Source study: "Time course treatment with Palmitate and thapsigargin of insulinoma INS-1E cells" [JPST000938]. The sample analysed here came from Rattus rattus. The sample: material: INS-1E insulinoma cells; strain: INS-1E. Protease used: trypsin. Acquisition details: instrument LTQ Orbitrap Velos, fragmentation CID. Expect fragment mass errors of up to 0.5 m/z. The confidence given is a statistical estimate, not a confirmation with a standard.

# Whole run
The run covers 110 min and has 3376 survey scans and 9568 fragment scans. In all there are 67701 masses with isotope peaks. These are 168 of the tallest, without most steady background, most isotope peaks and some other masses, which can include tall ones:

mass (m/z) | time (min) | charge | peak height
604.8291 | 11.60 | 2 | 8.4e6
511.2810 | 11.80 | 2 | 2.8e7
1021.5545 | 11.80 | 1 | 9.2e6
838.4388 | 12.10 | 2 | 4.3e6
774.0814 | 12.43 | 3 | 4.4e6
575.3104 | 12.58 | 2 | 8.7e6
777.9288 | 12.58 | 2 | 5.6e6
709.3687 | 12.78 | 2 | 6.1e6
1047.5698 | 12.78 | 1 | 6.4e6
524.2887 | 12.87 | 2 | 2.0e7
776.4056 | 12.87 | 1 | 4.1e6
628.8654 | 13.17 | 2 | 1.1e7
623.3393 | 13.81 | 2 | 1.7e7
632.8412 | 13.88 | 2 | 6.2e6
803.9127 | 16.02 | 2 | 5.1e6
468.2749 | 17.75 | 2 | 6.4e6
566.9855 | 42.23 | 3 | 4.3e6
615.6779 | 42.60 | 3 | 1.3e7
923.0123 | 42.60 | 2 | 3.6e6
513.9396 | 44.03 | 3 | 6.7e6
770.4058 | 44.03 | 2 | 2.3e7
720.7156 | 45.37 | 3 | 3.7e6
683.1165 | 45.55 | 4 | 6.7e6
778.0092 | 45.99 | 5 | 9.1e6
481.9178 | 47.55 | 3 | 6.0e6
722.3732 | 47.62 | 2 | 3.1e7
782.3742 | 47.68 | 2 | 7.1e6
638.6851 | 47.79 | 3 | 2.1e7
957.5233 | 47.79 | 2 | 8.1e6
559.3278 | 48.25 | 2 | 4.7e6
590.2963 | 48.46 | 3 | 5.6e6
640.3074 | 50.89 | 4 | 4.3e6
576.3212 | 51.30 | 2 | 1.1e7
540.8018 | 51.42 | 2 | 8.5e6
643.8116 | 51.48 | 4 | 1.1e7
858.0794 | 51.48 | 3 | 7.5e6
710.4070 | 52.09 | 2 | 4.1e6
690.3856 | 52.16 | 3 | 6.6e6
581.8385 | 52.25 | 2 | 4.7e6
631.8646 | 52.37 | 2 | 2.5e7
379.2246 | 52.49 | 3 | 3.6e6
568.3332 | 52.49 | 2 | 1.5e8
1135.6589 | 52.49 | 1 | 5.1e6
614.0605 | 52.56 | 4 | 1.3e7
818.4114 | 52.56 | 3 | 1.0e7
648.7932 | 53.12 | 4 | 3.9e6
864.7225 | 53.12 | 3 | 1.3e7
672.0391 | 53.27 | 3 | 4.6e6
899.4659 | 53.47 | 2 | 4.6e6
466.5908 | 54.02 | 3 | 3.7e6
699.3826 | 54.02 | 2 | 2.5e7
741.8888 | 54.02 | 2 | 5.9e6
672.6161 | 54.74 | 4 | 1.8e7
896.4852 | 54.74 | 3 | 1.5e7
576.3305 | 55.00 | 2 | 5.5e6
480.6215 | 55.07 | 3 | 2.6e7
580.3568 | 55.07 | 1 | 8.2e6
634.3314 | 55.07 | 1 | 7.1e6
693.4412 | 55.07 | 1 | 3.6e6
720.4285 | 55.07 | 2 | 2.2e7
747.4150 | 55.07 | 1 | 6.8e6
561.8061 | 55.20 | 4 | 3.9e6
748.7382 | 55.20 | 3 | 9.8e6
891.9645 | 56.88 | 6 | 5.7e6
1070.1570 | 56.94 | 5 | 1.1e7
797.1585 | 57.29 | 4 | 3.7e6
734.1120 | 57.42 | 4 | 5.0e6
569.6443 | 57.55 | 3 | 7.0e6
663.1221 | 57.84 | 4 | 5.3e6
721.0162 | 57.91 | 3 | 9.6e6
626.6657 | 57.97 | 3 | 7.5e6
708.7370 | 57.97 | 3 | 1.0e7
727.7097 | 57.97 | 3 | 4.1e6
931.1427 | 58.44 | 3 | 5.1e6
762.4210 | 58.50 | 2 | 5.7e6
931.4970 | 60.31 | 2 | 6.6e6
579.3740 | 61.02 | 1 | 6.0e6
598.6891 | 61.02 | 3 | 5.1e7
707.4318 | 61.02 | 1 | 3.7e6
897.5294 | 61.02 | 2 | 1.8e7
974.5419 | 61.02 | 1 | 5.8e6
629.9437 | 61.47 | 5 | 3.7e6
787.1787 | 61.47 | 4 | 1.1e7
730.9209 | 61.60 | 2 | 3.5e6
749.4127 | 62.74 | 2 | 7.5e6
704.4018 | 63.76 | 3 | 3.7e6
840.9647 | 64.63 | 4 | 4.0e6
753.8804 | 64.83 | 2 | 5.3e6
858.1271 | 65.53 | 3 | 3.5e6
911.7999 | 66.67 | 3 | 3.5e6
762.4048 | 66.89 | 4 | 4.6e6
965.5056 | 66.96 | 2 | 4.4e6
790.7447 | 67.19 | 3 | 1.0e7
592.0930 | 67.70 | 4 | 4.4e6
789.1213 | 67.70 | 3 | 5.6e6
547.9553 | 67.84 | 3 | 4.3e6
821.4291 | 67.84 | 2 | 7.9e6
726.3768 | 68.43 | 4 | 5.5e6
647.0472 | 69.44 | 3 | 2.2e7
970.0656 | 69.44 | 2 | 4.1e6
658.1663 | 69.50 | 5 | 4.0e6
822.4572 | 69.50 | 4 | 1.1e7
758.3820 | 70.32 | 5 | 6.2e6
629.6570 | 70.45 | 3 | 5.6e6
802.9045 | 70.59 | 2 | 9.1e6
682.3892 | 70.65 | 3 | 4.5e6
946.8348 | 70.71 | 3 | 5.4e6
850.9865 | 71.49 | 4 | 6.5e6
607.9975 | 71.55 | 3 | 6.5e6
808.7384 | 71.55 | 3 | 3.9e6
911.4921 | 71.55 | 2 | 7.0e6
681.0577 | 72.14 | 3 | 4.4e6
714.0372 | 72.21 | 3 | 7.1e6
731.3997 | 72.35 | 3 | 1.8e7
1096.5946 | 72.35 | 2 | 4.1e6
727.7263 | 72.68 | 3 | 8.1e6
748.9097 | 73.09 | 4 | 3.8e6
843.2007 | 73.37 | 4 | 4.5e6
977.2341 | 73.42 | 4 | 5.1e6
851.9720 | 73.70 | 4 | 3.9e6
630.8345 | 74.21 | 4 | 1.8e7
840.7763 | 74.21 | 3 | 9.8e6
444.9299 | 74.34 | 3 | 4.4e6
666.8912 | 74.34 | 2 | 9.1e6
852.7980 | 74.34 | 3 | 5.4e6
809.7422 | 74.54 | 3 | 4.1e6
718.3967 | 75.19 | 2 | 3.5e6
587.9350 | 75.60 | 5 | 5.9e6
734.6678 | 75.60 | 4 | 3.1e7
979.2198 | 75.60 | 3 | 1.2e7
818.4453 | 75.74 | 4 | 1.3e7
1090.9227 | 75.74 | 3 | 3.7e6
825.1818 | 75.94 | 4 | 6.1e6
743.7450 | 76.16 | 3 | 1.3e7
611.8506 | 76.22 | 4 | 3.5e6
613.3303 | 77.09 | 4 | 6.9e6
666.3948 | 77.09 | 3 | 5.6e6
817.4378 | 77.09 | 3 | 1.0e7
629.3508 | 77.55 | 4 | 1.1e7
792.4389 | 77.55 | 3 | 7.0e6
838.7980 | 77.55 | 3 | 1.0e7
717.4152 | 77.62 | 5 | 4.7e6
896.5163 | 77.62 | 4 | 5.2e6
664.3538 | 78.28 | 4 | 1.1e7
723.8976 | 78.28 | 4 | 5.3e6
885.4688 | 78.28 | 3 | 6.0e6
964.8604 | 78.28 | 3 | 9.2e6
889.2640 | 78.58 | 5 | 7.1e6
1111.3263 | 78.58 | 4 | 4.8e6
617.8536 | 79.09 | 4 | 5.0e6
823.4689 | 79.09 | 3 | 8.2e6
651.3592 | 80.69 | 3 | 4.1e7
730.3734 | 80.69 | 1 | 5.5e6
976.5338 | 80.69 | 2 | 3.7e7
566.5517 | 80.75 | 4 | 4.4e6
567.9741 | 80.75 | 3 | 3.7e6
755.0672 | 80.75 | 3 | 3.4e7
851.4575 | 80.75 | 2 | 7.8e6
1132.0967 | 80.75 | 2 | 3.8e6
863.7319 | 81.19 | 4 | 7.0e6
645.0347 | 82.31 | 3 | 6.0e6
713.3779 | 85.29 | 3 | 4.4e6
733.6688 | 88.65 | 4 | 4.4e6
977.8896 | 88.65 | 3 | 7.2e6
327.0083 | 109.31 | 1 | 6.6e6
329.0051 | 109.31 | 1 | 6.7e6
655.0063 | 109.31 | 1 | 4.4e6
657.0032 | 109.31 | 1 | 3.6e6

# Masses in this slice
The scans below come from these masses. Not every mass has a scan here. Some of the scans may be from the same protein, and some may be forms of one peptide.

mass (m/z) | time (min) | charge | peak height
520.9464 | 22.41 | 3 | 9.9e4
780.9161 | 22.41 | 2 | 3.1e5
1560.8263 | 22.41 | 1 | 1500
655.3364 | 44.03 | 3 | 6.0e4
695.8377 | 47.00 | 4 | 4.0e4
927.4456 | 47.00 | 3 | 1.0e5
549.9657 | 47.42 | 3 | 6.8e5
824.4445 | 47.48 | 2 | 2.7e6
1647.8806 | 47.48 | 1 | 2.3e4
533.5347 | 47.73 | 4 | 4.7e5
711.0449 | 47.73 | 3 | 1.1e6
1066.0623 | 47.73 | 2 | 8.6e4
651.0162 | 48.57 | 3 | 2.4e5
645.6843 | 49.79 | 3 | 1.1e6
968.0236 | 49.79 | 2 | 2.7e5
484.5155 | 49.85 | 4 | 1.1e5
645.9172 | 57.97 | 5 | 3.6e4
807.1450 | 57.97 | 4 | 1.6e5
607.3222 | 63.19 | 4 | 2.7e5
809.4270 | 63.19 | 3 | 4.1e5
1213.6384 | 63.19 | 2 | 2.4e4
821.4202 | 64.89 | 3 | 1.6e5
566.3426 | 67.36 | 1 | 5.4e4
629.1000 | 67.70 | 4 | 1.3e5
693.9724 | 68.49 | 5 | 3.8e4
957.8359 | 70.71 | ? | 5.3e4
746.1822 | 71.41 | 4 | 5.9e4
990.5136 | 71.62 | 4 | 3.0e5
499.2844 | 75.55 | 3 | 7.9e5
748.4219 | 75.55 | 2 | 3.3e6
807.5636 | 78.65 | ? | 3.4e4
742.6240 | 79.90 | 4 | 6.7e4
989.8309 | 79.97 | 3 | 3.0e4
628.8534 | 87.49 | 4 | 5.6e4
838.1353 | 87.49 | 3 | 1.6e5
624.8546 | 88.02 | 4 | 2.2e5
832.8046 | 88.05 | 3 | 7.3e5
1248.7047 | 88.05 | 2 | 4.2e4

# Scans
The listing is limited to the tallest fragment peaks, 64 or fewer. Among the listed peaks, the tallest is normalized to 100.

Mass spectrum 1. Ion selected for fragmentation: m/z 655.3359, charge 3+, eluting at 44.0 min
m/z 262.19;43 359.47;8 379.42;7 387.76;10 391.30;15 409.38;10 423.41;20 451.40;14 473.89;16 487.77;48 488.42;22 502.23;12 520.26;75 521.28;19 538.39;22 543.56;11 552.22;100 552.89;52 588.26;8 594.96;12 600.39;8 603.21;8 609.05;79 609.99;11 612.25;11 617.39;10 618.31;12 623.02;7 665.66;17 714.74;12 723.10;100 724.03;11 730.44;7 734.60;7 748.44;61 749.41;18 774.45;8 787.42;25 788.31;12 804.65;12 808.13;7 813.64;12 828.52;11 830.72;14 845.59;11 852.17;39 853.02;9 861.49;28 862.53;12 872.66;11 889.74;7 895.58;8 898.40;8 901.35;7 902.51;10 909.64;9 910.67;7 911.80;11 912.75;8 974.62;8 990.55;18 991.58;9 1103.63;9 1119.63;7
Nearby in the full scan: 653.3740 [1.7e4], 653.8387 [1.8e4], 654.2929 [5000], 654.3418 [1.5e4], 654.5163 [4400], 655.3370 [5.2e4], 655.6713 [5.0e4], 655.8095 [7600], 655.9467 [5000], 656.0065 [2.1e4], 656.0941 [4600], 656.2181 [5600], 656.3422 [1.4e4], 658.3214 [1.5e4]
Peak assignments: y2 = 262.19, b3++ = 359.47, b4++ = 387.76, y3 = 391.30, b5++ = 423.41, b6++ = 487.77, y4 = 520.26, y4 iso1 = 521.28, b7-H2O++ = 543.56, b7++ = 552.22, b8++ = 609.05, y5-NH3 = 618.31, b9++ = 665.66, b10++ = 723.10, y6-H2O = 730.44, y6 = 748.44, y6 iso1 = 749.41, b4 = 774.45, b11++ = 787.42, b5-NH3 = 828.52, b5 = 845.59, b12++ = 852.17, y7 = 861.49, y7 iso1 = 862.53, b13++ = 895.58, b6 = 974.62, y8 = 990.55, y8 iso1 = 991.58, b7 = 1103.63, y9 = 1119.63
First choice: (itraq8)-RQQGAEELLDEESR
Conf.: 0.99
Other candidates: none close
From: Coiled-coil domain-containing protein 93 (Ccdc93, Q5BJT7, Rattus norvegicus)

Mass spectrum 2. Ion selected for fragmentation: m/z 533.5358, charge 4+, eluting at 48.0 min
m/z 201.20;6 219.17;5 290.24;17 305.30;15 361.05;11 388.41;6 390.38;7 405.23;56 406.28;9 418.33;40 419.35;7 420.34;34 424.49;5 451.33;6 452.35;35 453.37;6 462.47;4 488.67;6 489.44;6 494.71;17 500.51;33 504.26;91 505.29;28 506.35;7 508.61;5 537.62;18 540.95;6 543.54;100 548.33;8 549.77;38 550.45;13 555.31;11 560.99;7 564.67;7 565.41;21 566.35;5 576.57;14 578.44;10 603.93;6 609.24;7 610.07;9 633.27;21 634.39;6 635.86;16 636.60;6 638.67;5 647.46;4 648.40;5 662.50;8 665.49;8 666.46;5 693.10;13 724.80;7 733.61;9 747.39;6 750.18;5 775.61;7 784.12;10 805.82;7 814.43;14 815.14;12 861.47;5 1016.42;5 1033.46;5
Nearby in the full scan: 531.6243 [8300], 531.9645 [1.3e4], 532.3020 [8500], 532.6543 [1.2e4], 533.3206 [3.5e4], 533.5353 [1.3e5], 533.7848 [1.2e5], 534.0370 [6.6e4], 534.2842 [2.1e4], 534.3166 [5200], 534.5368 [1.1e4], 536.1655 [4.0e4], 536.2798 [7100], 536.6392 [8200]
Peak assignments: y2 = 290.24, y3 = 405.23, y3 iso1 = 406.28, b1 = 452.35, b1 iso1 = 453.37, y4 = 504.26, y4 iso1 = 505.29, b4++ = 549.77, b2 = 565.41, b2 iso1 = 566.35, b5++ = 578.44, y5 = 633.27, y5 iso1 = 634.39, b6++ = 635.86, b3-H2O = 648.40, b7++ = 693.10, y10++ = 733.61, y6 = 747.39, b8++ = 750.18, y11++ = 784.12, b9++ = 814.43, y7 = 861.47, y9-NH3 = 1016.42, y9 = 1033.46
First choice: (itraq8)-FLTK(itraq8)GDNNEVDDR
Conf.: 0.99
Other candidates: none close
From: Signal peptidase complex catalytic subunit SEC11C (Sec11c, Q9WTR7, Rattus norvegicus)

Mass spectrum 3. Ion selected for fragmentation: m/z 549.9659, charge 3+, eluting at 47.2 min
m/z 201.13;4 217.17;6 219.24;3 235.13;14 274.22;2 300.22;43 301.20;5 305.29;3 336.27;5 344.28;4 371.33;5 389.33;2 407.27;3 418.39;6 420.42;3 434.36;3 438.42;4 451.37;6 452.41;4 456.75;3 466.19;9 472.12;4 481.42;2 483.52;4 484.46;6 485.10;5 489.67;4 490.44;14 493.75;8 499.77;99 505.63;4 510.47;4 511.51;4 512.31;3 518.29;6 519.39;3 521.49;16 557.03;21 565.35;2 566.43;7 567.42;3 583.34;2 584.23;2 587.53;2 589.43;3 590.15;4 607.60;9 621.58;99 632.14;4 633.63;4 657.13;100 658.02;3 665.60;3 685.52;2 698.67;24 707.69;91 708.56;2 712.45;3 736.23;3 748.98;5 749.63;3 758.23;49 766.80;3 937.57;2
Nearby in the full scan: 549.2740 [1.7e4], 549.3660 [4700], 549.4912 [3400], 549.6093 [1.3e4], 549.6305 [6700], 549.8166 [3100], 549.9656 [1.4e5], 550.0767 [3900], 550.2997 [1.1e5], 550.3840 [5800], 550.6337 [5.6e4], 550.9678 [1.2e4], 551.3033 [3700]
Peak assignments: y2-H2O = 217.17, y2 = 235.13, y3 = 336.27, y4 = 407.27, b1 = 418.39, y5-H2O = 518.29, b7++ = 521.49, b8++ = 557.03, b9++ = 621.58, b10++ = 657.13, b11-H2O++ = 698.67, b11++ = 707.69, b12++ = 758.23
First choice: (itraq8)-LIRGPAEAEATTD
Conf.: 0.99
Other candidates: none close
From: Twinfilin-1 (Twf1, Q5RJR2, Rattus norvegicus)

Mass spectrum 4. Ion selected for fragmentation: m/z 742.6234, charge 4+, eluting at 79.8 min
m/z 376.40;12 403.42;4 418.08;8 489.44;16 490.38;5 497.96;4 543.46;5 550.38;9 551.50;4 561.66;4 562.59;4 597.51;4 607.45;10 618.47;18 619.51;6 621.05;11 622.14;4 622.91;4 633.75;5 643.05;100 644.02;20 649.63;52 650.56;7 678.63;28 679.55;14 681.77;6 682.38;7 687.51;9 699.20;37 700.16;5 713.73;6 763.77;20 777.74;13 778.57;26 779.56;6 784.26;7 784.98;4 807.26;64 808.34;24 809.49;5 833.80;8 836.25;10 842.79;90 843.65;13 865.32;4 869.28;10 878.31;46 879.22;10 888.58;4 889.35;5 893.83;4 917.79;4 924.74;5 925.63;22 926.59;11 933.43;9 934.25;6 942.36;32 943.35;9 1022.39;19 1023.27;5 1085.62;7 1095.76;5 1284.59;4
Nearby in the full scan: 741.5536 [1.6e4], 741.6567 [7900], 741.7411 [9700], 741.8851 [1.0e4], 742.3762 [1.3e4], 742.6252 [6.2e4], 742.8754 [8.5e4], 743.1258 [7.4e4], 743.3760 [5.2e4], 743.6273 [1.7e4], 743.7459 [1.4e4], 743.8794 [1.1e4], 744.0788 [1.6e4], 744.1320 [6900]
Peak assignments: b1 = 376.40, y3 = 403.42, b2 = 489.44, b2 iso1 = 490.38, y4 = 550.38, y4 iso1 = 551.50, b7++ = 607.45, b3 = 618.47, b3 iso1 = 619.51, y7++ = 621.05, b8++ = 643.05, y8++ = 649.63, b9++ = 678.63, y9++ = 699.20, y10++ = 763.77, b11-H2O++ = 777.74, b4 = 778.57, b4 iso1 = 779.56, y11++ = 807.26, b12++ = 836.25, y12++ = 842.79, y13-H2O++ = 869.28, y13++ = 878.31, b5 = 925.63, b5 iso1 = 926.59, y14++ = 942.36, y15++ = 1022.39, b6 = 1085.62, y16++ = 1095.76, b8 = 1284.59
First choice: (itraq8)-ALEC(cam)FC(cam)QAASEVGK(itraq8)EEFLDR
Conf.: 0.99
Other candidates: none close
From: Nucleoporin 160 (Nup160, D3ZBL6, Rattus norvegicus)

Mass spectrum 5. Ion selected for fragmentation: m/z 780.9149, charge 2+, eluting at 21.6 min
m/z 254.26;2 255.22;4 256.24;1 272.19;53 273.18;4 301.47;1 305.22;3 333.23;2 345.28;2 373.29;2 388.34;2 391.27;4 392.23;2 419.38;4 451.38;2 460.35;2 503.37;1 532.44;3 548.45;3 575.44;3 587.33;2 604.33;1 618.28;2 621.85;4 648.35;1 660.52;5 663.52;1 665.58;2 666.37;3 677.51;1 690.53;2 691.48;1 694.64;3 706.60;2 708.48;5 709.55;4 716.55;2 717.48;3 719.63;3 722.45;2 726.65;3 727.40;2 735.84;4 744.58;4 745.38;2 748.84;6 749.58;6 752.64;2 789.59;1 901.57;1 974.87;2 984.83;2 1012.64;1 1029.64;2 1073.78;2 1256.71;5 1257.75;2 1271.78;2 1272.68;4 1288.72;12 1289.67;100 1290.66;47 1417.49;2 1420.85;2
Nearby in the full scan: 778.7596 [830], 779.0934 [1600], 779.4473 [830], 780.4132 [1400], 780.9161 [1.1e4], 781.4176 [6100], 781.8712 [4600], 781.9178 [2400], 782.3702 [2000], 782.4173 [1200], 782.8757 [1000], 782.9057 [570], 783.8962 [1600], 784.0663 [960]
Peak assignments: y2-NH3 = 255.22, y2 = 272.19, a1 = 391.27, b1 = 419.38, b2 = 532.44, y5 = 587.33, b3 = 660.52, y9 = 1029.64, b7 = 1073.78, b9-H2O = 1271.78, b9-NH3 = 1272.68, b9 = 1289.67, b9 iso1 = 1290.66
First choice: (itraq8)-NLQEGQVTDPR
Conf.: 0.99
Other candidates: none close
From: CCR4-NOT transcription complex subunit 9 (Cnot9, Q5PQL2, Rattus norvegicus)

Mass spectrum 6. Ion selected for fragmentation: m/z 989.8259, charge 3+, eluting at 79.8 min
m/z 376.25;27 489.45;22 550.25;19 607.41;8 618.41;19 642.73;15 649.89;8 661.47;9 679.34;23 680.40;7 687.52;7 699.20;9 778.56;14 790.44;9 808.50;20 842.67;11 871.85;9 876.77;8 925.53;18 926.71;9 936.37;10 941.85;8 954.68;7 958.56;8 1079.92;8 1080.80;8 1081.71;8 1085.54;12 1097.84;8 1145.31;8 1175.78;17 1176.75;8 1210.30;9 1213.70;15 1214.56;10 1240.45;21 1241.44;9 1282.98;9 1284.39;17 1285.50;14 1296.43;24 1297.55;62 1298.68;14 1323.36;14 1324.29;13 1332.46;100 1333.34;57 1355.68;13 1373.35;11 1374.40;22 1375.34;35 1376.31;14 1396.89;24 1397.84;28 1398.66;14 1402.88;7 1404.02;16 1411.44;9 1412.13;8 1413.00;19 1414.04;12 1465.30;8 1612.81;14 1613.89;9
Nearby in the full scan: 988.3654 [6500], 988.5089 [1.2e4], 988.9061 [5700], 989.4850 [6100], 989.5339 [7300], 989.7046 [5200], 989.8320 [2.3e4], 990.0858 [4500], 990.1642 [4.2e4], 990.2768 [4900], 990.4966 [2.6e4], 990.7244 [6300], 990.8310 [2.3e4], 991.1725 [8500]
The same neutral mass as scan 4, at another charge and at about the same time. The peaks in common include scan 4's b3, b4, b5, b6, b7++, y4, y9++ and y12++.
Peak assignments: b1 = 376.25, b2 = 489.45, y4 = 550.25, b7++ = 607.41, b3 = 618.41, y5 = 679.34, y5 iso1 = 680.40, y9++ = 699.20, b4 = 778.56, y6-H2O = 790.44, y6 = 808.50, y12++ = 842.67, b5 = 925.53, b5 iso1 = 926.71, y14++ = 941.85, b14++ = 1080.80, b6 = 1085.54, b15++ = 1145.31, y17++ = 1175.78, b7 = 1213.70, b7 iso1 = 1214.56, y18++ or y7 = 1240.45, b17++ = 1282.98, y19++ = 1296.43, y8 = 1297.55, y8 iso1 = 1298.68, b9 = 1355.68, y9 = 1396.89, y11 = 1612.81, y11 iso1 = 1613.89
First choice: (itraq8)-ALEC(cam)FC(cam)QAASEVGK(itraq8)EEFLDR
Conf.: 0.99
Other candidates: none close
From: Nucleoporin 160 (Nup160, D3ZBL6, Rattus norvegicus)

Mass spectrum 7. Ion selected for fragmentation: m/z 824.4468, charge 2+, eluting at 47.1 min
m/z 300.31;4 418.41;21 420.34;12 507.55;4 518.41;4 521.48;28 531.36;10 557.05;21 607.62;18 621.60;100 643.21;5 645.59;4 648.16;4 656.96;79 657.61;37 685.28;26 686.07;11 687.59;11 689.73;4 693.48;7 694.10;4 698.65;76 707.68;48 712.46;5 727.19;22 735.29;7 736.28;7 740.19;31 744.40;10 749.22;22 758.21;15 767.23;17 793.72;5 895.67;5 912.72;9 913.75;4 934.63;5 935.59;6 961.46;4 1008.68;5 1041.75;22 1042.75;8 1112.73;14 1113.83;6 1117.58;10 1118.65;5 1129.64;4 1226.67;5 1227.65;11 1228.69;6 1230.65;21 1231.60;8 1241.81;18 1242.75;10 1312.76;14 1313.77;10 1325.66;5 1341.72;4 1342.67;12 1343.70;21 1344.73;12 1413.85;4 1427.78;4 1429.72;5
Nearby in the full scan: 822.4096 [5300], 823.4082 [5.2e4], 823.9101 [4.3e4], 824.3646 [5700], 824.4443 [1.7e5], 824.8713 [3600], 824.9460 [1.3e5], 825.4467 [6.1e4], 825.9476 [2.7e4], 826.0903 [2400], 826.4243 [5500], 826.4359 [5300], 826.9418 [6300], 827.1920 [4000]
The same neutral mass as scan 3, at another charge and at about the same time. Shared peaks include scan 3's b1, b7++, b8++, b9++, b10++, b11++ and b12++.
Peak assignments: b1 = 418.41, y5-H2O = 518.41, b7++ = 521.48, b2 = 531.36, b8++ = 557.05, b9++ = 621.60, b10++ = 656.96, b3 = 687.59, b11-H2O++ = 698.65, b11++ = 707.68, b12++ = 758.21, b6-NH3 = 895.67, b6 = 912.72, b6 iso1 = 913.75, y10 = 961.46, b7 = 1041.75, b7 iso1 = 1042.75, b8 = 1112.73, b8 iso1 = 1113.83, y11 = 1117.58, y11 iso1 = 1118.65, y12 = 1230.65, y12 iso1 = 1231.60, b9 = 1241.81, b9 iso1 = 1242.75, b10 = 1312.76, b10 iso1 = 1313.77, b11 = 1413.85
First choice: (itraq8)-LIRGPAEAEATTD
Conf.: 0.99
Other candidates: none close
From: Twinfilin-1 (Twf1, Q5RJR2, Rattus norvegicus)

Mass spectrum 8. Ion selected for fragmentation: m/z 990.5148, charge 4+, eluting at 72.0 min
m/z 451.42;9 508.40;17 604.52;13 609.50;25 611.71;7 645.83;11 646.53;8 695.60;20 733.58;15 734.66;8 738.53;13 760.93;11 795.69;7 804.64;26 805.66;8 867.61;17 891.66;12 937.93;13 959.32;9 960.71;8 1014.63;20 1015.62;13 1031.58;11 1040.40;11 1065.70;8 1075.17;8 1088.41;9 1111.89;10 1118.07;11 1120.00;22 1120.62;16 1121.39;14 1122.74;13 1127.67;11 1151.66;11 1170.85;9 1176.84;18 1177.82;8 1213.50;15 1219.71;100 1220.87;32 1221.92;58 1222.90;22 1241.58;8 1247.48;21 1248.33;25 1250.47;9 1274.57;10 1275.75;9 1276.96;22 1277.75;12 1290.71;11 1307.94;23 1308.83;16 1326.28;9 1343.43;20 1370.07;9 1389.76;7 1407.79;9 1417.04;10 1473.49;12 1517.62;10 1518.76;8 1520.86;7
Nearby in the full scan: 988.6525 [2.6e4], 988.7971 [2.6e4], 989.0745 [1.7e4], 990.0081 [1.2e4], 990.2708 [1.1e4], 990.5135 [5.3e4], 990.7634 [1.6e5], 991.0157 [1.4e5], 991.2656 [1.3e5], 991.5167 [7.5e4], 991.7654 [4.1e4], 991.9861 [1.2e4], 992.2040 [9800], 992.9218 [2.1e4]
Peak assignments: y1 = 451.42, y2 = 508.40, b3 = 604.52, y3 = 609.50, b10++ = 611.71, b4 = 733.58, b4 iso1 = 734.66, y4 = 738.53, b14-H2O++ = 795.69, b5 = 804.64, b5 iso1 = 805.66, y5 = 867.61, b6 = 891.66, b7-H2O = 960.71, y6 = 1014.63, y6 iso1 = 1015.62, y13++ = 1040.40, b8 = 1065.70, b9 = 1122.74, y7 = 1127.67, y15++ = 1176.84, y16++ = 1219.71, b18++ = 1221.92, b19-H2O++ = 1241.58, b19++ = 1250.47, y17++ = 1276.96, b20++ = 1307.94, y18++ = 1326.28, b21++ = 1343.43, y19++ = 1370.07, b12-H2O = 1389.76, b12 = 1407.79, b22++ = 1417.04, b23++ = 1473.49, b13 = 1520.86
First choice: (itraq8)-SLVEASSSGVSVLSLC(cam)EK(itraq8)GDAM(ox)IM(ox)EETGK(itraq8)
Conf.: 0.99
Other candidates: none close
From: Proliferation-associated protein 2G4 (Pa2g4, Q6AYD3, Rattus norvegicus)

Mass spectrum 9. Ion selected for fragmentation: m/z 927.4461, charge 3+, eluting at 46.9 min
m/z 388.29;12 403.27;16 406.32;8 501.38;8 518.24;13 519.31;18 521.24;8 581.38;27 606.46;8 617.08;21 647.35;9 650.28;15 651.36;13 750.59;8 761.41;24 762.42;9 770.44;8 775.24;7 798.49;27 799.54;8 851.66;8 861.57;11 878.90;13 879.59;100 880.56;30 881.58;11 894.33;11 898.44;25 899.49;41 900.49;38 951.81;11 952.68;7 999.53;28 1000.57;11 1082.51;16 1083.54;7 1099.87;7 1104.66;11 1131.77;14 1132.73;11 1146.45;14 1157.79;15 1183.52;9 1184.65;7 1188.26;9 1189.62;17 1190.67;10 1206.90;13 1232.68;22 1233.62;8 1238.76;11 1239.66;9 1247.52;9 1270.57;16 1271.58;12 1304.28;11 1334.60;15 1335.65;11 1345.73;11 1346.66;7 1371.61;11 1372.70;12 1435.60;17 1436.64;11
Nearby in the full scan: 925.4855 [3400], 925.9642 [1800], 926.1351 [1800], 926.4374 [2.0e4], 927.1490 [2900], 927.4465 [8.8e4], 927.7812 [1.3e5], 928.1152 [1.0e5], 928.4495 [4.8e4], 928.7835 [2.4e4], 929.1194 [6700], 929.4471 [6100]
Peak assignments: y3 = 403.27, b1 = 406.32, b2-H2O = 501.38, y4 = 518.24, b2 = 519.31, b3 = 606.46, y5 = 647.35, b5 = 750.59, y6 = 761.41, y6 iso1 = 762.42, y13++ = 775.24, b6-H2O = 861.57, b6 = 879.59, b6 iso1 = 880.56, y7 = 898.44, y17++ = 951.81, y8 = 999.53, y8 iso1 = 1000.57, b8 = 1104.66, y21++ = 1131.77, y9 = 1146.45, y22++ = 1188.26, b20++ = 1189.62, b10 = 1232.68, b10 iso1 = 1233.62, y10 = 1247.52, y11 = 1334.60, y11 iso1 = 1335.65, b11 = 1345.73, b11 iso1 = 1346.66, y12 = 1435.60, y12 iso1 = 1436.64
First choice: (itraq8)-TISSGEPQGALTSTM(ox)THNEDLDR
Conf.: 0.99
Other candidates: none close
From: Coiled-coil domain-containing protein 93 (Ccdc93, Q5BJT7, Rattus norvegicus)

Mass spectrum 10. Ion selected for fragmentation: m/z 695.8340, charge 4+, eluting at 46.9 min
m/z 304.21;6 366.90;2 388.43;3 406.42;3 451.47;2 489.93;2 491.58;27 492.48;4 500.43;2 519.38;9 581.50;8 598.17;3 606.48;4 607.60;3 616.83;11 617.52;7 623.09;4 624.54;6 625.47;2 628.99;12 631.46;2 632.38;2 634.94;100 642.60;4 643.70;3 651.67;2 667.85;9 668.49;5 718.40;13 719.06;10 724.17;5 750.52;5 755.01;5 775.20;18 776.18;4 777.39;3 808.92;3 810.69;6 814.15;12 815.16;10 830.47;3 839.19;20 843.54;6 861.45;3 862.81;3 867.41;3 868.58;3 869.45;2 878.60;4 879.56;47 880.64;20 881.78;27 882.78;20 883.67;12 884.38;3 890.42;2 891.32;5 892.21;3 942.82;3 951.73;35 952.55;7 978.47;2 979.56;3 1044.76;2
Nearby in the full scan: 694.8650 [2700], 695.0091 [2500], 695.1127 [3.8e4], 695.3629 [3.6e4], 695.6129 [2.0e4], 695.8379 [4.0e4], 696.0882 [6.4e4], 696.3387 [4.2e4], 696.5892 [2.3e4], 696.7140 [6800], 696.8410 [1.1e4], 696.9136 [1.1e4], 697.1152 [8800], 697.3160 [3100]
The same neutral mass as scan 9, at another charge and at about the same time. The peaks in common include scan 9's b2, b3, b5, b6, y13++ and y17++.
Peak assignments: b2 = 519.38, b9++ = 581.50, b3 = 606.48, b10++ = 616.83, y17+++ = 634.94, y11++ = 667.85, y12++ = 718.40, b5 = 750.52, y13++ = 775.20, y15++ = 839.19, b6-H2O = 861.45, b6 = 879.56, b6 iso1 = 880.64, y17++ = 951.73
First choice: (itraq8)-TISSGEPQGALTSTM(ox)THNEDLDR
Conf.: 0.99
Other candidates: none close
From: Coiled-coil domain-containing protein 93 (Ccdc93, Q5BJT7, Rattus norvegicus)

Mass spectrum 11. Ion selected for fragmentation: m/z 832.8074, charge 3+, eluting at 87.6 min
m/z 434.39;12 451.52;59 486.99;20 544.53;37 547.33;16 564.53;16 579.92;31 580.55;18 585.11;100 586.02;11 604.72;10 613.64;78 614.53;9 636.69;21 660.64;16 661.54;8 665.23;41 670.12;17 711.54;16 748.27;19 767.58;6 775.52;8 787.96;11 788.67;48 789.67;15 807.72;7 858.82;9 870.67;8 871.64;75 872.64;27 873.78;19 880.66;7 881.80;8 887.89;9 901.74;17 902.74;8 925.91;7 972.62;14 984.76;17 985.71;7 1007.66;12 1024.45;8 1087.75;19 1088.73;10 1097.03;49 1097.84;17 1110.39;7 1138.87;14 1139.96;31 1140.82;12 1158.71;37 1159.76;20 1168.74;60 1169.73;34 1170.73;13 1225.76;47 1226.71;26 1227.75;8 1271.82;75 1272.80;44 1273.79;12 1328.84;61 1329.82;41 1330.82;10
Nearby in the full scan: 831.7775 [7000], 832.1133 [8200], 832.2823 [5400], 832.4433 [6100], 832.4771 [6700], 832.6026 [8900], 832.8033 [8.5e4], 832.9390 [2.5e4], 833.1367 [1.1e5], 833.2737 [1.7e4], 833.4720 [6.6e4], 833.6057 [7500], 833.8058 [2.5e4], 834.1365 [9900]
Peak assignments: b1 = 434.39, y1 = 451.52, y2 = 564.53, b8++ = 579.92, y7++ = 585.11, y8++ = 613.64, b9++ = 636.69, b3 = 660.64, b3 iso1 = 661.54, b10++ = 665.23, y9++ = 670.12, y3 = 711.54, b12-H2O++ = 748.27, b4 = 788.67, b4 iso1 = 789.67, y4 = 871.64, y4 iso1 = 872.64, b5 = 901.74, b5 iso1 = 902.74, b6 = 972.62, y5 = 984.76, y5 iso1 = 985.71, b7 = 1087.75, b7 iso1 = 1088.73, b8 = 1158.71, b8 iso1 = 1159.76, y7 = 1168.74, y7 iso1 = 1169.73, y8 = 1225.76, y8 iso1 = 1226.71, b9 = 1271.82, b9 iso1 = 1272.80, b10 = 1328.84, b10 iso1 = 1329.82
First choice: (itraq8)-ELLQLADALGPSIC(cam)M(ox)LK(itraq8)
Conf.: 0.99
Other candidates: none close
From: Uridine 5'-monophosphate synthase (Umps, A0ABK0M2N2, Rattus norvegicus)

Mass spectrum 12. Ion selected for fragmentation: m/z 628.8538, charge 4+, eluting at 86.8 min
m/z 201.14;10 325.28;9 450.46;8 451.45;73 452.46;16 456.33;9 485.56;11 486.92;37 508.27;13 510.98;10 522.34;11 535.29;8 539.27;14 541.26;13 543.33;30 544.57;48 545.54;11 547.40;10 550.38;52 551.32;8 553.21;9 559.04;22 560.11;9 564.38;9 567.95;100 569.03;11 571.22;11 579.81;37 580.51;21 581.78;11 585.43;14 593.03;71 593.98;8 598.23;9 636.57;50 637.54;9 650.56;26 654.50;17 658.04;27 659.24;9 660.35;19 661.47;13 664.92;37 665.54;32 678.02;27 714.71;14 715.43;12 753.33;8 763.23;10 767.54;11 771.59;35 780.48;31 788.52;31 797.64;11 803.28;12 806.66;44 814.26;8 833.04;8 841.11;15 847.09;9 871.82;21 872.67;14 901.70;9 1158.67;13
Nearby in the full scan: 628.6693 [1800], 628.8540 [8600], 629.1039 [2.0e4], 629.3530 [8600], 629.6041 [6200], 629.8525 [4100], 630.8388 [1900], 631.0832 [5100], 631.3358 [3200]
Relative to scan 11, the neutral mass is about 15.99 Da heavier. Recurring here: scan 11's b4, b5, b8, b8++, b9++, b10++, y1 and y2. Shifted by that mass, divided by the ion's charge: that scan's y7++ to 593.03, y9++ to 678.02.
Peak assignments: y1 = 451.45, y1 iso1 = 452.46, y6++ or b7++ = 544.57, b2 = 547.40, y2 = 564.38, b8++ = 579.81, y7++ = 593.03, b9++ = 636.57, b3 = 660.35, b10++ = 664.92, y9++ = 678.02, b4 = 788.52, y12++ = 806.66, b5 = 901.70, b8 = 1158.67
First choice: (itraq8)-ELLQLADALGPSIC(cam)M(diox)LK(itraq8)
Conf.: 0.85
Other candidates: none of these (0.15)
From: Uridine 5'-monophosphate synthase (Umps, A0ABK0M2N2, Rattus norvegicus)

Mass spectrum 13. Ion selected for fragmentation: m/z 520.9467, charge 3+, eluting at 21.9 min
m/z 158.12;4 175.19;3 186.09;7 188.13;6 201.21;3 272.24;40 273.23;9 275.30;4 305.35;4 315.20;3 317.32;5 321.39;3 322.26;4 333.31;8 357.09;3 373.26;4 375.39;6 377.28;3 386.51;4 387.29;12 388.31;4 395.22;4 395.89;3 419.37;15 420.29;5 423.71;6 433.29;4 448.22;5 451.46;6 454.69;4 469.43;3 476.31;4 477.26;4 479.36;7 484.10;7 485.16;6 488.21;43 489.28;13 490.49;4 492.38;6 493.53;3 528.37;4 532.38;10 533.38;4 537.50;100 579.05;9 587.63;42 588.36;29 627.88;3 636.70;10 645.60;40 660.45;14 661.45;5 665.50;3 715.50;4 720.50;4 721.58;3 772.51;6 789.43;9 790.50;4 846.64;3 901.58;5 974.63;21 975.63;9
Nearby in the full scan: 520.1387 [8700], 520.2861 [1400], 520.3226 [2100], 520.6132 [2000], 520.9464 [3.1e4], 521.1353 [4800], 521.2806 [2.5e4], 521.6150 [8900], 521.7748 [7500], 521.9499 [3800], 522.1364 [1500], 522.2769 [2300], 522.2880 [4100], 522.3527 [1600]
The same neutral mass as scan 5, at another charge and at about the same time. Recurring here: scan 5's b1, b2, b3 and y2.
Peak assignments: y1-NH3 = 158.12, y1 = 175.19, y2 = 272.24, y3 = 387.29, y3 iso1 = 388.31, b1 = 419.37, b1 iso1 = 420.29, y8++ = 451.46, y4 or b6++ = 488.21, b2 = 532.38, b2 iso1 = 533.38, b7++ = 537.50, b8-H2O++ = 579.05, b8++ or y5 = 587.63, b9++ = 645.60, b3 = 660.45, b3 iso1 = 661.45, y6 = 715.50, b4 = 789.43, b4 iso1 = 790.50, b5 = 846.64, y8 = 901.58, b6 = 974.63, b6 iso1 = 975.63
First choice: (itraq8)-NLQEGQVTDPR
Conf.: 0.99
Other candidates: none close
From: CCR4-NOT transcription complex subunit 9 (Cnot9, Q5PQL2, Rattus norvegicus)

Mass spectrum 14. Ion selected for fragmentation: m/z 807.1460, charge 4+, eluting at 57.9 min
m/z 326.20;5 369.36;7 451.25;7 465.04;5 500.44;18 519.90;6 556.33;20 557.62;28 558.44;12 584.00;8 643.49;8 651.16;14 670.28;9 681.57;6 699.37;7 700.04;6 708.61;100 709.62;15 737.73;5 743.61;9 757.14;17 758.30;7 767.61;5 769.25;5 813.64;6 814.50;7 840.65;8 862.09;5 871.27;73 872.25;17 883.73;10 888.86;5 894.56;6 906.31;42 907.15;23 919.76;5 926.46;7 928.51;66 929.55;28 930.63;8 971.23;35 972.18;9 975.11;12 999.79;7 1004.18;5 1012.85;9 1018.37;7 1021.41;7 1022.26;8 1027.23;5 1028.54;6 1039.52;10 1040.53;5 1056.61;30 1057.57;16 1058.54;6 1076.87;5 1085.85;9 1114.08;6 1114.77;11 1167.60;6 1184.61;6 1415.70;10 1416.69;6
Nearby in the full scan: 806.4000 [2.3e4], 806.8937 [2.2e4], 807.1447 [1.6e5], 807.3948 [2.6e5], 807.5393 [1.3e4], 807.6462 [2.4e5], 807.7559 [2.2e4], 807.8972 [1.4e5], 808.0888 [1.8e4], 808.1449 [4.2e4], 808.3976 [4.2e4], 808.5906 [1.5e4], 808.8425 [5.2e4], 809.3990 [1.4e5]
Peak assignments: b1++ = 369.36, b3++ = 500.44, y4 = 556.33, y12++ = 643.49, b6++ = 651.16, y5 = 670.28, b1 = 737.73, y14++ = 743.61, b8++ = 757.14, b9++ = 813.64, y7 = 814.50, y8 or b10++ = 871.27, y17++ = 906.31, y9 = 928.51, y9 iso1 = 929.55, b12++ = 971.23, b3 = 999.79, y10-NH3 = 1039.52, y10-NH3 iso1 = 1040.53, y10 or y20++ = 1056.61, b14++ = 1085.85, y21++ = 1114.08, b4 = 1114.77, y11-NH3 = 1167.60, y11 = 1184.61, b7 = 1415.70, b7 iso1 = 1416.69
First choice: (itraq8)-K(itraq8)FDDGEDPLDAETQQGGGSNPFHR
Conf.: 0.99
Other candidates: none close
From: DnaJ homolog subfamily C member 3 (Dnajc3, Q9R0T3, Rattus norvegicus)

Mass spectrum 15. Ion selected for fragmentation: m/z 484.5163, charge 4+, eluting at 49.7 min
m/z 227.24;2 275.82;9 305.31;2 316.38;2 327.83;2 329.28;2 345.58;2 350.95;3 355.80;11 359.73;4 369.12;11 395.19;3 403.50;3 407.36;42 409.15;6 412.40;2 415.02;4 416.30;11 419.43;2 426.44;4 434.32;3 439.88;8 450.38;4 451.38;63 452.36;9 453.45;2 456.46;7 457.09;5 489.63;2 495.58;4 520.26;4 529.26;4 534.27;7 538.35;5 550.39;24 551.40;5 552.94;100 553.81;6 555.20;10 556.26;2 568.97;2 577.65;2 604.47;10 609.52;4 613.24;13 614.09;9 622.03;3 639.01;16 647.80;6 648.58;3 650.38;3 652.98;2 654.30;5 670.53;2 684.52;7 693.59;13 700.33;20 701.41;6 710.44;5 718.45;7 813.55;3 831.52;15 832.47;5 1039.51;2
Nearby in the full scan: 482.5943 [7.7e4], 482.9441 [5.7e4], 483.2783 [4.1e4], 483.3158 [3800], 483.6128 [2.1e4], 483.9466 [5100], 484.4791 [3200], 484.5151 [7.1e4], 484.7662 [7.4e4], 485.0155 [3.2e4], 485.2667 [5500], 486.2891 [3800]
Peak assignments: y2++ = 275.82, y3++ = 355.80, b5++ = 416.30, b1 = 419.43, y1-NH3 = 434.32, y1 = 451.38, y1 iso1 = 452.36, b2 = 534.27, y2 = 550.39, y2 iso1 = 551.40, y7++ = 552.94, b9-H2O++ = 604.47, y8++ = 609.52, b9++ or b3-H2O = 613.24, y9++ = 652.98, b10++ = 693.59, b4-H2O = 700.33, y3 = 710.44, b4 = 718.45, b5-H2O = 813.55, b5 = 831.52, b5 iso1 = 832.47
First choice: (itraq8)-NDPSLPEPAC(cam)VK(itraq8)
Conf.: 0.99
Other candidates: none close
From: Asparagine--tRNA ligase, cytoplasmic (Nars1, F1LPV0, Rattus norvegicus)

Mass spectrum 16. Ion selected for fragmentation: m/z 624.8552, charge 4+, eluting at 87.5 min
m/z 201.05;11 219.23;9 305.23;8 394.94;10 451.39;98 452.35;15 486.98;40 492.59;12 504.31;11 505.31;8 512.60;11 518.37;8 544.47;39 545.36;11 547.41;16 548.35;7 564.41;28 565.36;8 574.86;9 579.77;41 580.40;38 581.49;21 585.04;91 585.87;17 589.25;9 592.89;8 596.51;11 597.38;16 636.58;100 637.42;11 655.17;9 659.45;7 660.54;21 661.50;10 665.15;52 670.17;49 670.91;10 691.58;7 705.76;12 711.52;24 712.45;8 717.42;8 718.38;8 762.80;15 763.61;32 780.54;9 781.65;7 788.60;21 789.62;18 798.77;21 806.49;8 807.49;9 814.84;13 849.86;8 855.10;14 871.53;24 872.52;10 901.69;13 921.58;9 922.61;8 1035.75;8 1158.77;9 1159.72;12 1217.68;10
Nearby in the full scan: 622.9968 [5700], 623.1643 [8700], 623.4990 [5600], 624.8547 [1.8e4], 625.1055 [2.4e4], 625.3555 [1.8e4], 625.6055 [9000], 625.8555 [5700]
Same neutral mass as scan 11, in a different charge state and at about the same time. Shared peaks include scan 11's b9++, b10++, y1, y2, y3, y4, y7++ and y9++.
Peak assignments: y1 = 451.39, y1 iso1 = 452.35, b6++ = 486.98, b7++ = 544.47, b2 = 547.41, b2 iso1 = 548.35, y2 = 564.41, y2 iso1 = 565.36, b8++ = 579.77, y7++ = 585.04, b9++ = 636.58, b3 = 660.54, b3 iso1 = 661.50, b10++ = 665.15, y9++ = 670.17, y10++ = 705.76, y3 = 711.52, y3 iso1 = 712.45, b4 = 788.60, y12++ = 798.77, y13++ = 855.10, y4 = 871.53, y4 iso1 = 872.52, b5 = 901.69, b8 = 1158.77
First choice: (itraq8)-ELLQLADALGPSIC(cam)M(ox)LK(itraq8)
Conf.: 0.99
Other candidates: none close
From: Uridine 5'-monophosphate synthase (Umps, A0ABK0M2N2, Rattus norvegicus)

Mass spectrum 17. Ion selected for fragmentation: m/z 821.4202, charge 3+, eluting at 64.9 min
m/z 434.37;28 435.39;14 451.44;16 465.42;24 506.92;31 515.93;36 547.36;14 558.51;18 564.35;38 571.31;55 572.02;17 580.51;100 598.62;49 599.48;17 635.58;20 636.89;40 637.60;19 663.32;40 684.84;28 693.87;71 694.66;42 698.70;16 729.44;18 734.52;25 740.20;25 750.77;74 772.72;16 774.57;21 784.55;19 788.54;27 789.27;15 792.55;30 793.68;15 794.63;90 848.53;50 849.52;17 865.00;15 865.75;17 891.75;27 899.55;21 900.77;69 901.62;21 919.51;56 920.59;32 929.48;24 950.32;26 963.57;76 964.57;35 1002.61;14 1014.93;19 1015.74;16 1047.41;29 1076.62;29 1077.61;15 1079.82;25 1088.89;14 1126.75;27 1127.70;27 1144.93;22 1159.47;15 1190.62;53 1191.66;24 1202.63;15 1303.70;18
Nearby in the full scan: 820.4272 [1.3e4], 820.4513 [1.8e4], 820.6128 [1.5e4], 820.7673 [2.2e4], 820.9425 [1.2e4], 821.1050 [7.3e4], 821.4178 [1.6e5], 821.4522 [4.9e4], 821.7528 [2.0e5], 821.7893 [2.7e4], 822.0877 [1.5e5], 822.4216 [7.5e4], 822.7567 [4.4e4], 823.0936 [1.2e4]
Peak assignments: b1 = 434.37, b6++ = 465.42, b7++ = 515.93, b2 or y4-NH3 = 547.36, y4 = 564.35, b8++ = 580.51, b9++ = 636.89, y5 = 663.32, b10++ = 693.87, y6 = 734.52, b11++ = 750.77, b5-H2O = 774.57, b5 = 792.55, b5 iso1 = 793.68, y7 = 848.53, y7 iso1 = 849.52, b13++ = 865.00, b14-H2O++ = 891.75, b14++ = 900.77, b6 = 929.48, b15++ = 950.32, y8 = 963.57, y8 iso1 = 964.57, a7 = 1002.61, b16++ or y18++ = 1014.93, y9 = 1076.62, y9 iso1 = 1077.61, b18++ = 1144.93, y10 = 1190.62, y10 iso1 = 1191.66, y11 = 1303.70
First choice: (itraq8)-EISGTHTEINLDNAVEM(ox)IR
Conf.: 0.99
Other candidates: none close
From: proton-translocating NAD(P)(+) transhydrogenase (Nnt, A0A8I6A0P0, Rattus norvegicus)

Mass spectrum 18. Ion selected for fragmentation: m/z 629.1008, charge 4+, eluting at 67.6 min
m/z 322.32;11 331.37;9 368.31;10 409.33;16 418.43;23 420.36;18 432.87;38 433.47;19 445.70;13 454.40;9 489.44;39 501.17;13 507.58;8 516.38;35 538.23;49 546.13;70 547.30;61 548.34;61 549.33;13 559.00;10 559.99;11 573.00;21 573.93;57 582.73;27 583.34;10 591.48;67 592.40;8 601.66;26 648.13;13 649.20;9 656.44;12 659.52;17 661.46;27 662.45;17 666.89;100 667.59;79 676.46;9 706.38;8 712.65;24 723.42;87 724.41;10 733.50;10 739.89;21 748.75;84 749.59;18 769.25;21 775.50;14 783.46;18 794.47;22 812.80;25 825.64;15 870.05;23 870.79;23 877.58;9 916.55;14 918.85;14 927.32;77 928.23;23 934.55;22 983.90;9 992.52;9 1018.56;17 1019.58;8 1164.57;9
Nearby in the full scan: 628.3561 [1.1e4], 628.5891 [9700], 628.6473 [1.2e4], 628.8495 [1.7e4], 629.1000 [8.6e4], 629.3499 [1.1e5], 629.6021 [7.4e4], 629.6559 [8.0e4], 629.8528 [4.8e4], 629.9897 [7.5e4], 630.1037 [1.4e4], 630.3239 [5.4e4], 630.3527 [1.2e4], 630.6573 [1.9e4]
Peak assignments: y3++ = 368.31, b1 = 420.36, y4++ = 432.87, y5++ = 489.44, y6++ = 546.13, b2 = 548.34, b2 iso1 = 549.33, b7++ = 591.48, b8++ = 648.13, b3 = 661.46, y8++ = 666.89, b9++ = 712.65, y9++ = 748.75, b10++ = 769.25, b4 = 775.50, y10++ = 812.80, b11++ = 825.64, y11++ = 870.05, y12++ = 927.32, y13++ = 983.90, b6 = 1018.56, b6 iso1 = 1019.58
First choice: (itraq8)-DQLNDQYLELLEK(itraq8)QR
Conf.: 0.99
Other candidates: none close
From: Coiled-coil domain-containing protein 93 (Ccdc93, Q5BJT7, Rattus norvegicus)

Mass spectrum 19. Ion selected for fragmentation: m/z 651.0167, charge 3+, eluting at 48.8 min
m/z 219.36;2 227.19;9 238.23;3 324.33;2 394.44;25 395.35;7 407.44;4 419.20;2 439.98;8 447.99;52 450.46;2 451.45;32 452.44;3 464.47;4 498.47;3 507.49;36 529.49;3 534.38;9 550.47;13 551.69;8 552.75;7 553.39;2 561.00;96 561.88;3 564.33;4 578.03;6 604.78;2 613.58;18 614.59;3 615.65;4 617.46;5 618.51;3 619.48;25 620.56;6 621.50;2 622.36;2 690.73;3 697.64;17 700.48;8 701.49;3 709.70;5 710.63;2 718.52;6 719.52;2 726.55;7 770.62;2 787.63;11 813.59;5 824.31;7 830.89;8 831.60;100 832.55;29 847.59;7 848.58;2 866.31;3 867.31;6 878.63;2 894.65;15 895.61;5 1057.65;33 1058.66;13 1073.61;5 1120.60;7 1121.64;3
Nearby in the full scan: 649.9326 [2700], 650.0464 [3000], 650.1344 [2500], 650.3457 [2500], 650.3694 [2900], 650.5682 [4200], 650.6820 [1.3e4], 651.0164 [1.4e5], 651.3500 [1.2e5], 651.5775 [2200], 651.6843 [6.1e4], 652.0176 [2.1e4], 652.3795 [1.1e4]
Against scan 15, this peptide measures about 15.99 Da heavier. Shared peaks include scan 15's b2, b4, b5, y1 and y2. Shifted by that mass, divided by the ion's charge: that scan's y7++ to 561.00, y8++ to 617.46.
Peak assignments: y5++ = 447.99, y1 = 451.45, y1 iso1 = 452.44, b7++ = 529.49, b2 = 534.38, y2 = 550.47, y7++ = 561.00, y8++ = 617.46, b4-H2O or y10-H2O++ = 700.48, y10++ = 709.70, b4 = 718.52, b4 iso1 = 719.52, b5-H2O = 813.59, b5 = 831.60, b5 iso1 = 832.55, y5 = 894.65, y5 iso1 = 895.61, b7 = 1057.65, b7 iso1 = 1058.66, y7 = 1120.60, y7 iso1 = 1121.64
First choice: (itraq8)-NDPSLPEP(ox)AC(cam)VK(itraq8)
Conf.: 0.70
Other candidates: none of these (0.30)
From: Asparagine--tRNA ligase, cytoplasmic (Nars1, F1LPV0, Rattus norvegicus), if the peptide is right

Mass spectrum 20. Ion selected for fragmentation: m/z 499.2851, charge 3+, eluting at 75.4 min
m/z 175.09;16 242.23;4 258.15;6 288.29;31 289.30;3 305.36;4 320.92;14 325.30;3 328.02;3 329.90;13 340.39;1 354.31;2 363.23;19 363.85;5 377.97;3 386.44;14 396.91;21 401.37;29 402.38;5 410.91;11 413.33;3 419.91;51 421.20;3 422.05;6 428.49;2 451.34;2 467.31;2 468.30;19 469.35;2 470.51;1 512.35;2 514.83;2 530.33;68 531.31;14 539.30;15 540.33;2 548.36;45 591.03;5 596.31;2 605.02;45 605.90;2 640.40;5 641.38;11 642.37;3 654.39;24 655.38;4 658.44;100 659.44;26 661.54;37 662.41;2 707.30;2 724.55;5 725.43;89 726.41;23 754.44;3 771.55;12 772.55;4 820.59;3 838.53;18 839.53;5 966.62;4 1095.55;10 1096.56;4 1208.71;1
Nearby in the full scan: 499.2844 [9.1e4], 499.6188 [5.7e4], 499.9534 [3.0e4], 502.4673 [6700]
Peak assignments: y1 = 175.09, y2 = 288.29, y5-H2O++ = 320.92, y5++ = 329.90, b4++ = 363.23, y6++ = 386.44, y3 = 401.37, y3 iso1 = 402.38, b5-H2O++ = 410.91, b5++ = 419.91, y7++ = 422.05, b1 = 468.30, b1 iso1 = 469.35, y4 = 530.33, y4 iso1 = 531.31, b2 or b7-H2O++ = 539.30, b7++ = 548.36, b8++ = 605.02, y5-H2O = 640.40, y5-NH3 = 641.38, y5-NH3 iso1 = 642.37, b3 = 654.39, b3 iso1 = 655.38, y5 = 658.44, y5 iso1 = 659.44, b9++ = 661.54, b4 = 725.43, b4 iso1 = 726.41, y6 = 771.55, y6 iso1 = 772.55, b5-H2O = 820.59, b5 = 838.53, b5 iso1 = 839.53, b6 = 966.62, b7 = 1095.55, b7 iso1 = 1096.56, b8 = 1208.71
First choice: (itraq8)-YADALQEIIR
Conf.: 0.99
Other candidates: none close
From: Sulfide:quinone oxidoreductase, mitochondrial (Sqor, A0A9K3Y7D1, Rattus norvegicus)

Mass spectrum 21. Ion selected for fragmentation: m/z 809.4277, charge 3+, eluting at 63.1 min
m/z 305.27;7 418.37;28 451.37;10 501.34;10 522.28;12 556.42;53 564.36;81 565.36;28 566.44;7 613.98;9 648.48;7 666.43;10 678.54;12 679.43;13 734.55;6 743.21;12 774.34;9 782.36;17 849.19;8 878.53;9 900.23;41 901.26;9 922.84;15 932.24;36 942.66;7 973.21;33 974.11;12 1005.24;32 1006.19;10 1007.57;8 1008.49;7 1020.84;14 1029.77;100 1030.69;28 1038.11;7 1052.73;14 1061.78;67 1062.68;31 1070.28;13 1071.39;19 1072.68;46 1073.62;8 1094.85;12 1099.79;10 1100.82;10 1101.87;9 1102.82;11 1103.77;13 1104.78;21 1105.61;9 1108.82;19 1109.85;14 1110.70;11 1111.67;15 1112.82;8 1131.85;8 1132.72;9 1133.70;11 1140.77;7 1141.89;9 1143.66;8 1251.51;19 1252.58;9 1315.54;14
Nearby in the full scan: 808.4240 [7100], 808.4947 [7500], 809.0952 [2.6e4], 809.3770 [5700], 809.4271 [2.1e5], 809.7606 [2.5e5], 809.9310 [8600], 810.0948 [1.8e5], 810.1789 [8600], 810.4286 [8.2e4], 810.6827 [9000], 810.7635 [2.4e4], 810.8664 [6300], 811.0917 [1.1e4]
Peak assignments: b1 = 418.37, y3 = 451.37, b2-H2O = 501.34, y6++ = 556.42, y4 = 564.36, y4 iso1 = 565.36, y7++ = 613.98, b3-H2O = 648.48, b3 = 666.43, y8++ = 678.54, y5 = 679.43, y9++ = 743.21, b10++ = 932.24, b5 = 942.66, y13++ = 1005.24, b12++ = 1070.28, b6 = 1071.39, y6 = 1111.67, y6 iso1 = 1112.82, b8 = 1315.54
First choice: (itraq8)-LTFM(ox)EEEDK(itraq8)DLYIR
Conf.: 0.99
Other candidates: none close
From: Dipeptidyl peptidase 3 (Dpp3, O55096, Rattus norvegicus)

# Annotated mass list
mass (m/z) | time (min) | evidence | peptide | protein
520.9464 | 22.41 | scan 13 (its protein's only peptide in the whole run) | (itraq8)-NLQEGQVTDPR | Cnot9 (rests on one peptide)
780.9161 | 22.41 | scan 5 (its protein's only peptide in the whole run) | (itraq8)-NLQEGQVTDPR | Cnot9 (rests on one peptide)
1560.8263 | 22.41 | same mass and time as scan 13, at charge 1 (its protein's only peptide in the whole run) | (itraq8)-NLQEGQVTDPR | Cnot9 (rests on one peptide)
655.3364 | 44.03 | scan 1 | (itraq8)-RQQGAEELLDEESR | Ccdc93
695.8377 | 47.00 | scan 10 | (itraq8)-TISSGEPQGALTSTM(ox)THNEDLDR | Ccdc93
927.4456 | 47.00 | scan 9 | (itraq8)-TISSGEPQGALTSTM(ox)THNEDLDR | Ccdc93
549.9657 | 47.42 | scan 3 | (itraq8)-LIRGPAEAEATTD | Twf1
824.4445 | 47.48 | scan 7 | (itraq8)-LIRGPAEAEATTD | Twf1
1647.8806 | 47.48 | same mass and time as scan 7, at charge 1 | (itraq8)-LIRGPAEAEATTD | Twf1
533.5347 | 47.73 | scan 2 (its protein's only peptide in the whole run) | (itraq8)-FLTK(itraq8)GDNNEVDDR | Sec11c (rests on one peptide)
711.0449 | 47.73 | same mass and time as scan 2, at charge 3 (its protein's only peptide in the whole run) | (itraq8)-FLTK(itraq8)GDNNEVDDR | Sec11c (rests on one peptide)
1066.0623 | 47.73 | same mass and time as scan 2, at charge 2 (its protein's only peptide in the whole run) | (itraq8)-FLTK(itraq8)GDNNEVDDR | Sec11c (rests on one peptide)
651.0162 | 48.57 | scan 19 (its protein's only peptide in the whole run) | (itraq8)-NDPSLPEP(ox)AC(cam)VK(itraq8) (uncertain) | Nars1, if the peptide is right (rests on one peptide)
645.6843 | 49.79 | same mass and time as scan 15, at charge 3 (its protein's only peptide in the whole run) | (itraq8)-NDPSLPEPAC(cam)VK(itraq8) | Nars1 (rests on one peptide)
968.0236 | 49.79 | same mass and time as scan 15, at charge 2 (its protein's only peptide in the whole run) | (itraq8)-NDPSLPEPAC(cam)VK(itraq8) | Nars1 (rests on one peptide)
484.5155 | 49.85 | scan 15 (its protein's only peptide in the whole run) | (itraq8)-NDPSLPEPAC(cam)VK(itraq8) | Nars1 (rests on one peptide)
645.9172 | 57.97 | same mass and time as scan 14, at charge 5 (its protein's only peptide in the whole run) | (itraq8)-K(itraq8)FDDGEDPLDAETQQGGGSNPFHR | Dnajc3 (rests on one peptide)
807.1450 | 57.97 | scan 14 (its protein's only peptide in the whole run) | (itraq8)-K(itraq8)FDDGEDPLDAETQQGGGSNPFHR | Dnajc3 (rests on one peptide)
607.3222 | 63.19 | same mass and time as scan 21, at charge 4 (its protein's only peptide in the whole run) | (itraq8)-LTFM(ox)EEEDK(itraq8)DLYIR | Dpp3 (rests on one peptide)
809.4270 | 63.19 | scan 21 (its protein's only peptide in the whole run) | (itraq8)-LTFM(ox)EEEDK(itraq8)DLYIR | Dpp3 (rests on one peptide)
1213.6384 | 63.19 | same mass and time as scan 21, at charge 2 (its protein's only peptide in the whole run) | (itraq8)-LTFM(ox)EEEDK(itraq8)DLYIR | Dpp3 (rests on one peptide)
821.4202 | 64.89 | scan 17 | (itraq8)-EISGTHTEINLDNAVEM(ox)IR | Nnt
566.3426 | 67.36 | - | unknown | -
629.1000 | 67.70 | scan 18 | (itraq8)-DQLNDQYLELLEK(itraq8)QR | Ccdc93
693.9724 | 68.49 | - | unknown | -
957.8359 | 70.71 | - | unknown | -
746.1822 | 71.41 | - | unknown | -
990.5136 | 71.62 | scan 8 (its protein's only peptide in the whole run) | (itraq8)-SLVEASSSGVSVLSLC(cam)EK(itraq8)GDAM(ox)IM(ox)EETGK(itraq8) | Pa2g4 (rests on one peptide)
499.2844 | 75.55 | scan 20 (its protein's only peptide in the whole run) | (itraq8)-YADALQEIIR | Sqor (rests on one peptide)
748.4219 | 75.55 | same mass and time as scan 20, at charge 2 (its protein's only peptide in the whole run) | (itraq8)-YADALQEIIR | Sqor (rests on one peptide)
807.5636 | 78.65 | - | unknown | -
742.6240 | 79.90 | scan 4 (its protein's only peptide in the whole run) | (itraq8)-ALEC(cam)FC(cam)QAASEVGK(itraq8)EEFLDR | Nup160 (rests on one peptide)
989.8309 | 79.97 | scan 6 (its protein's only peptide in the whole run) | (itraq8)-ALEC(cam)FC(cam)QAASEVGK(itraq8)EEFLDR | Nup160 (rests on one peptide)
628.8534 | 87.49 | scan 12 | (itraq8)-ELLQLADALGPSIC(cam)M(diox)LK(itraq8) | Umps
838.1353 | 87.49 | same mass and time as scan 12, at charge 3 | (itraq8)-ELLQLADALGPSIC(cam)M(diox)LK(itraq8) | Umps
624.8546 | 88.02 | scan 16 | (itraq8)-ELLQLADALGPSIC(cam)M(ox)LK(itraq8) | Umps
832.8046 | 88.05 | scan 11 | (itraq8)-ELLQLADALGPSIC(cam)M(ox)LK(itraq8) | Umps
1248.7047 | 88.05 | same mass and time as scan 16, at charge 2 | (itraq8)-ELLQLADALGPSIC(cam)M(ox)LK(itraq8) | Umps

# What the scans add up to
- Scans 1, 9, 10 and 18: 3 peptides of Coiled-coil domain-containing protein 93 (Ccdc93, Q5BJT7, Rattus norvegicus). These scans cover residues 184-197, 431-453 and 587-601 of its 629 residues.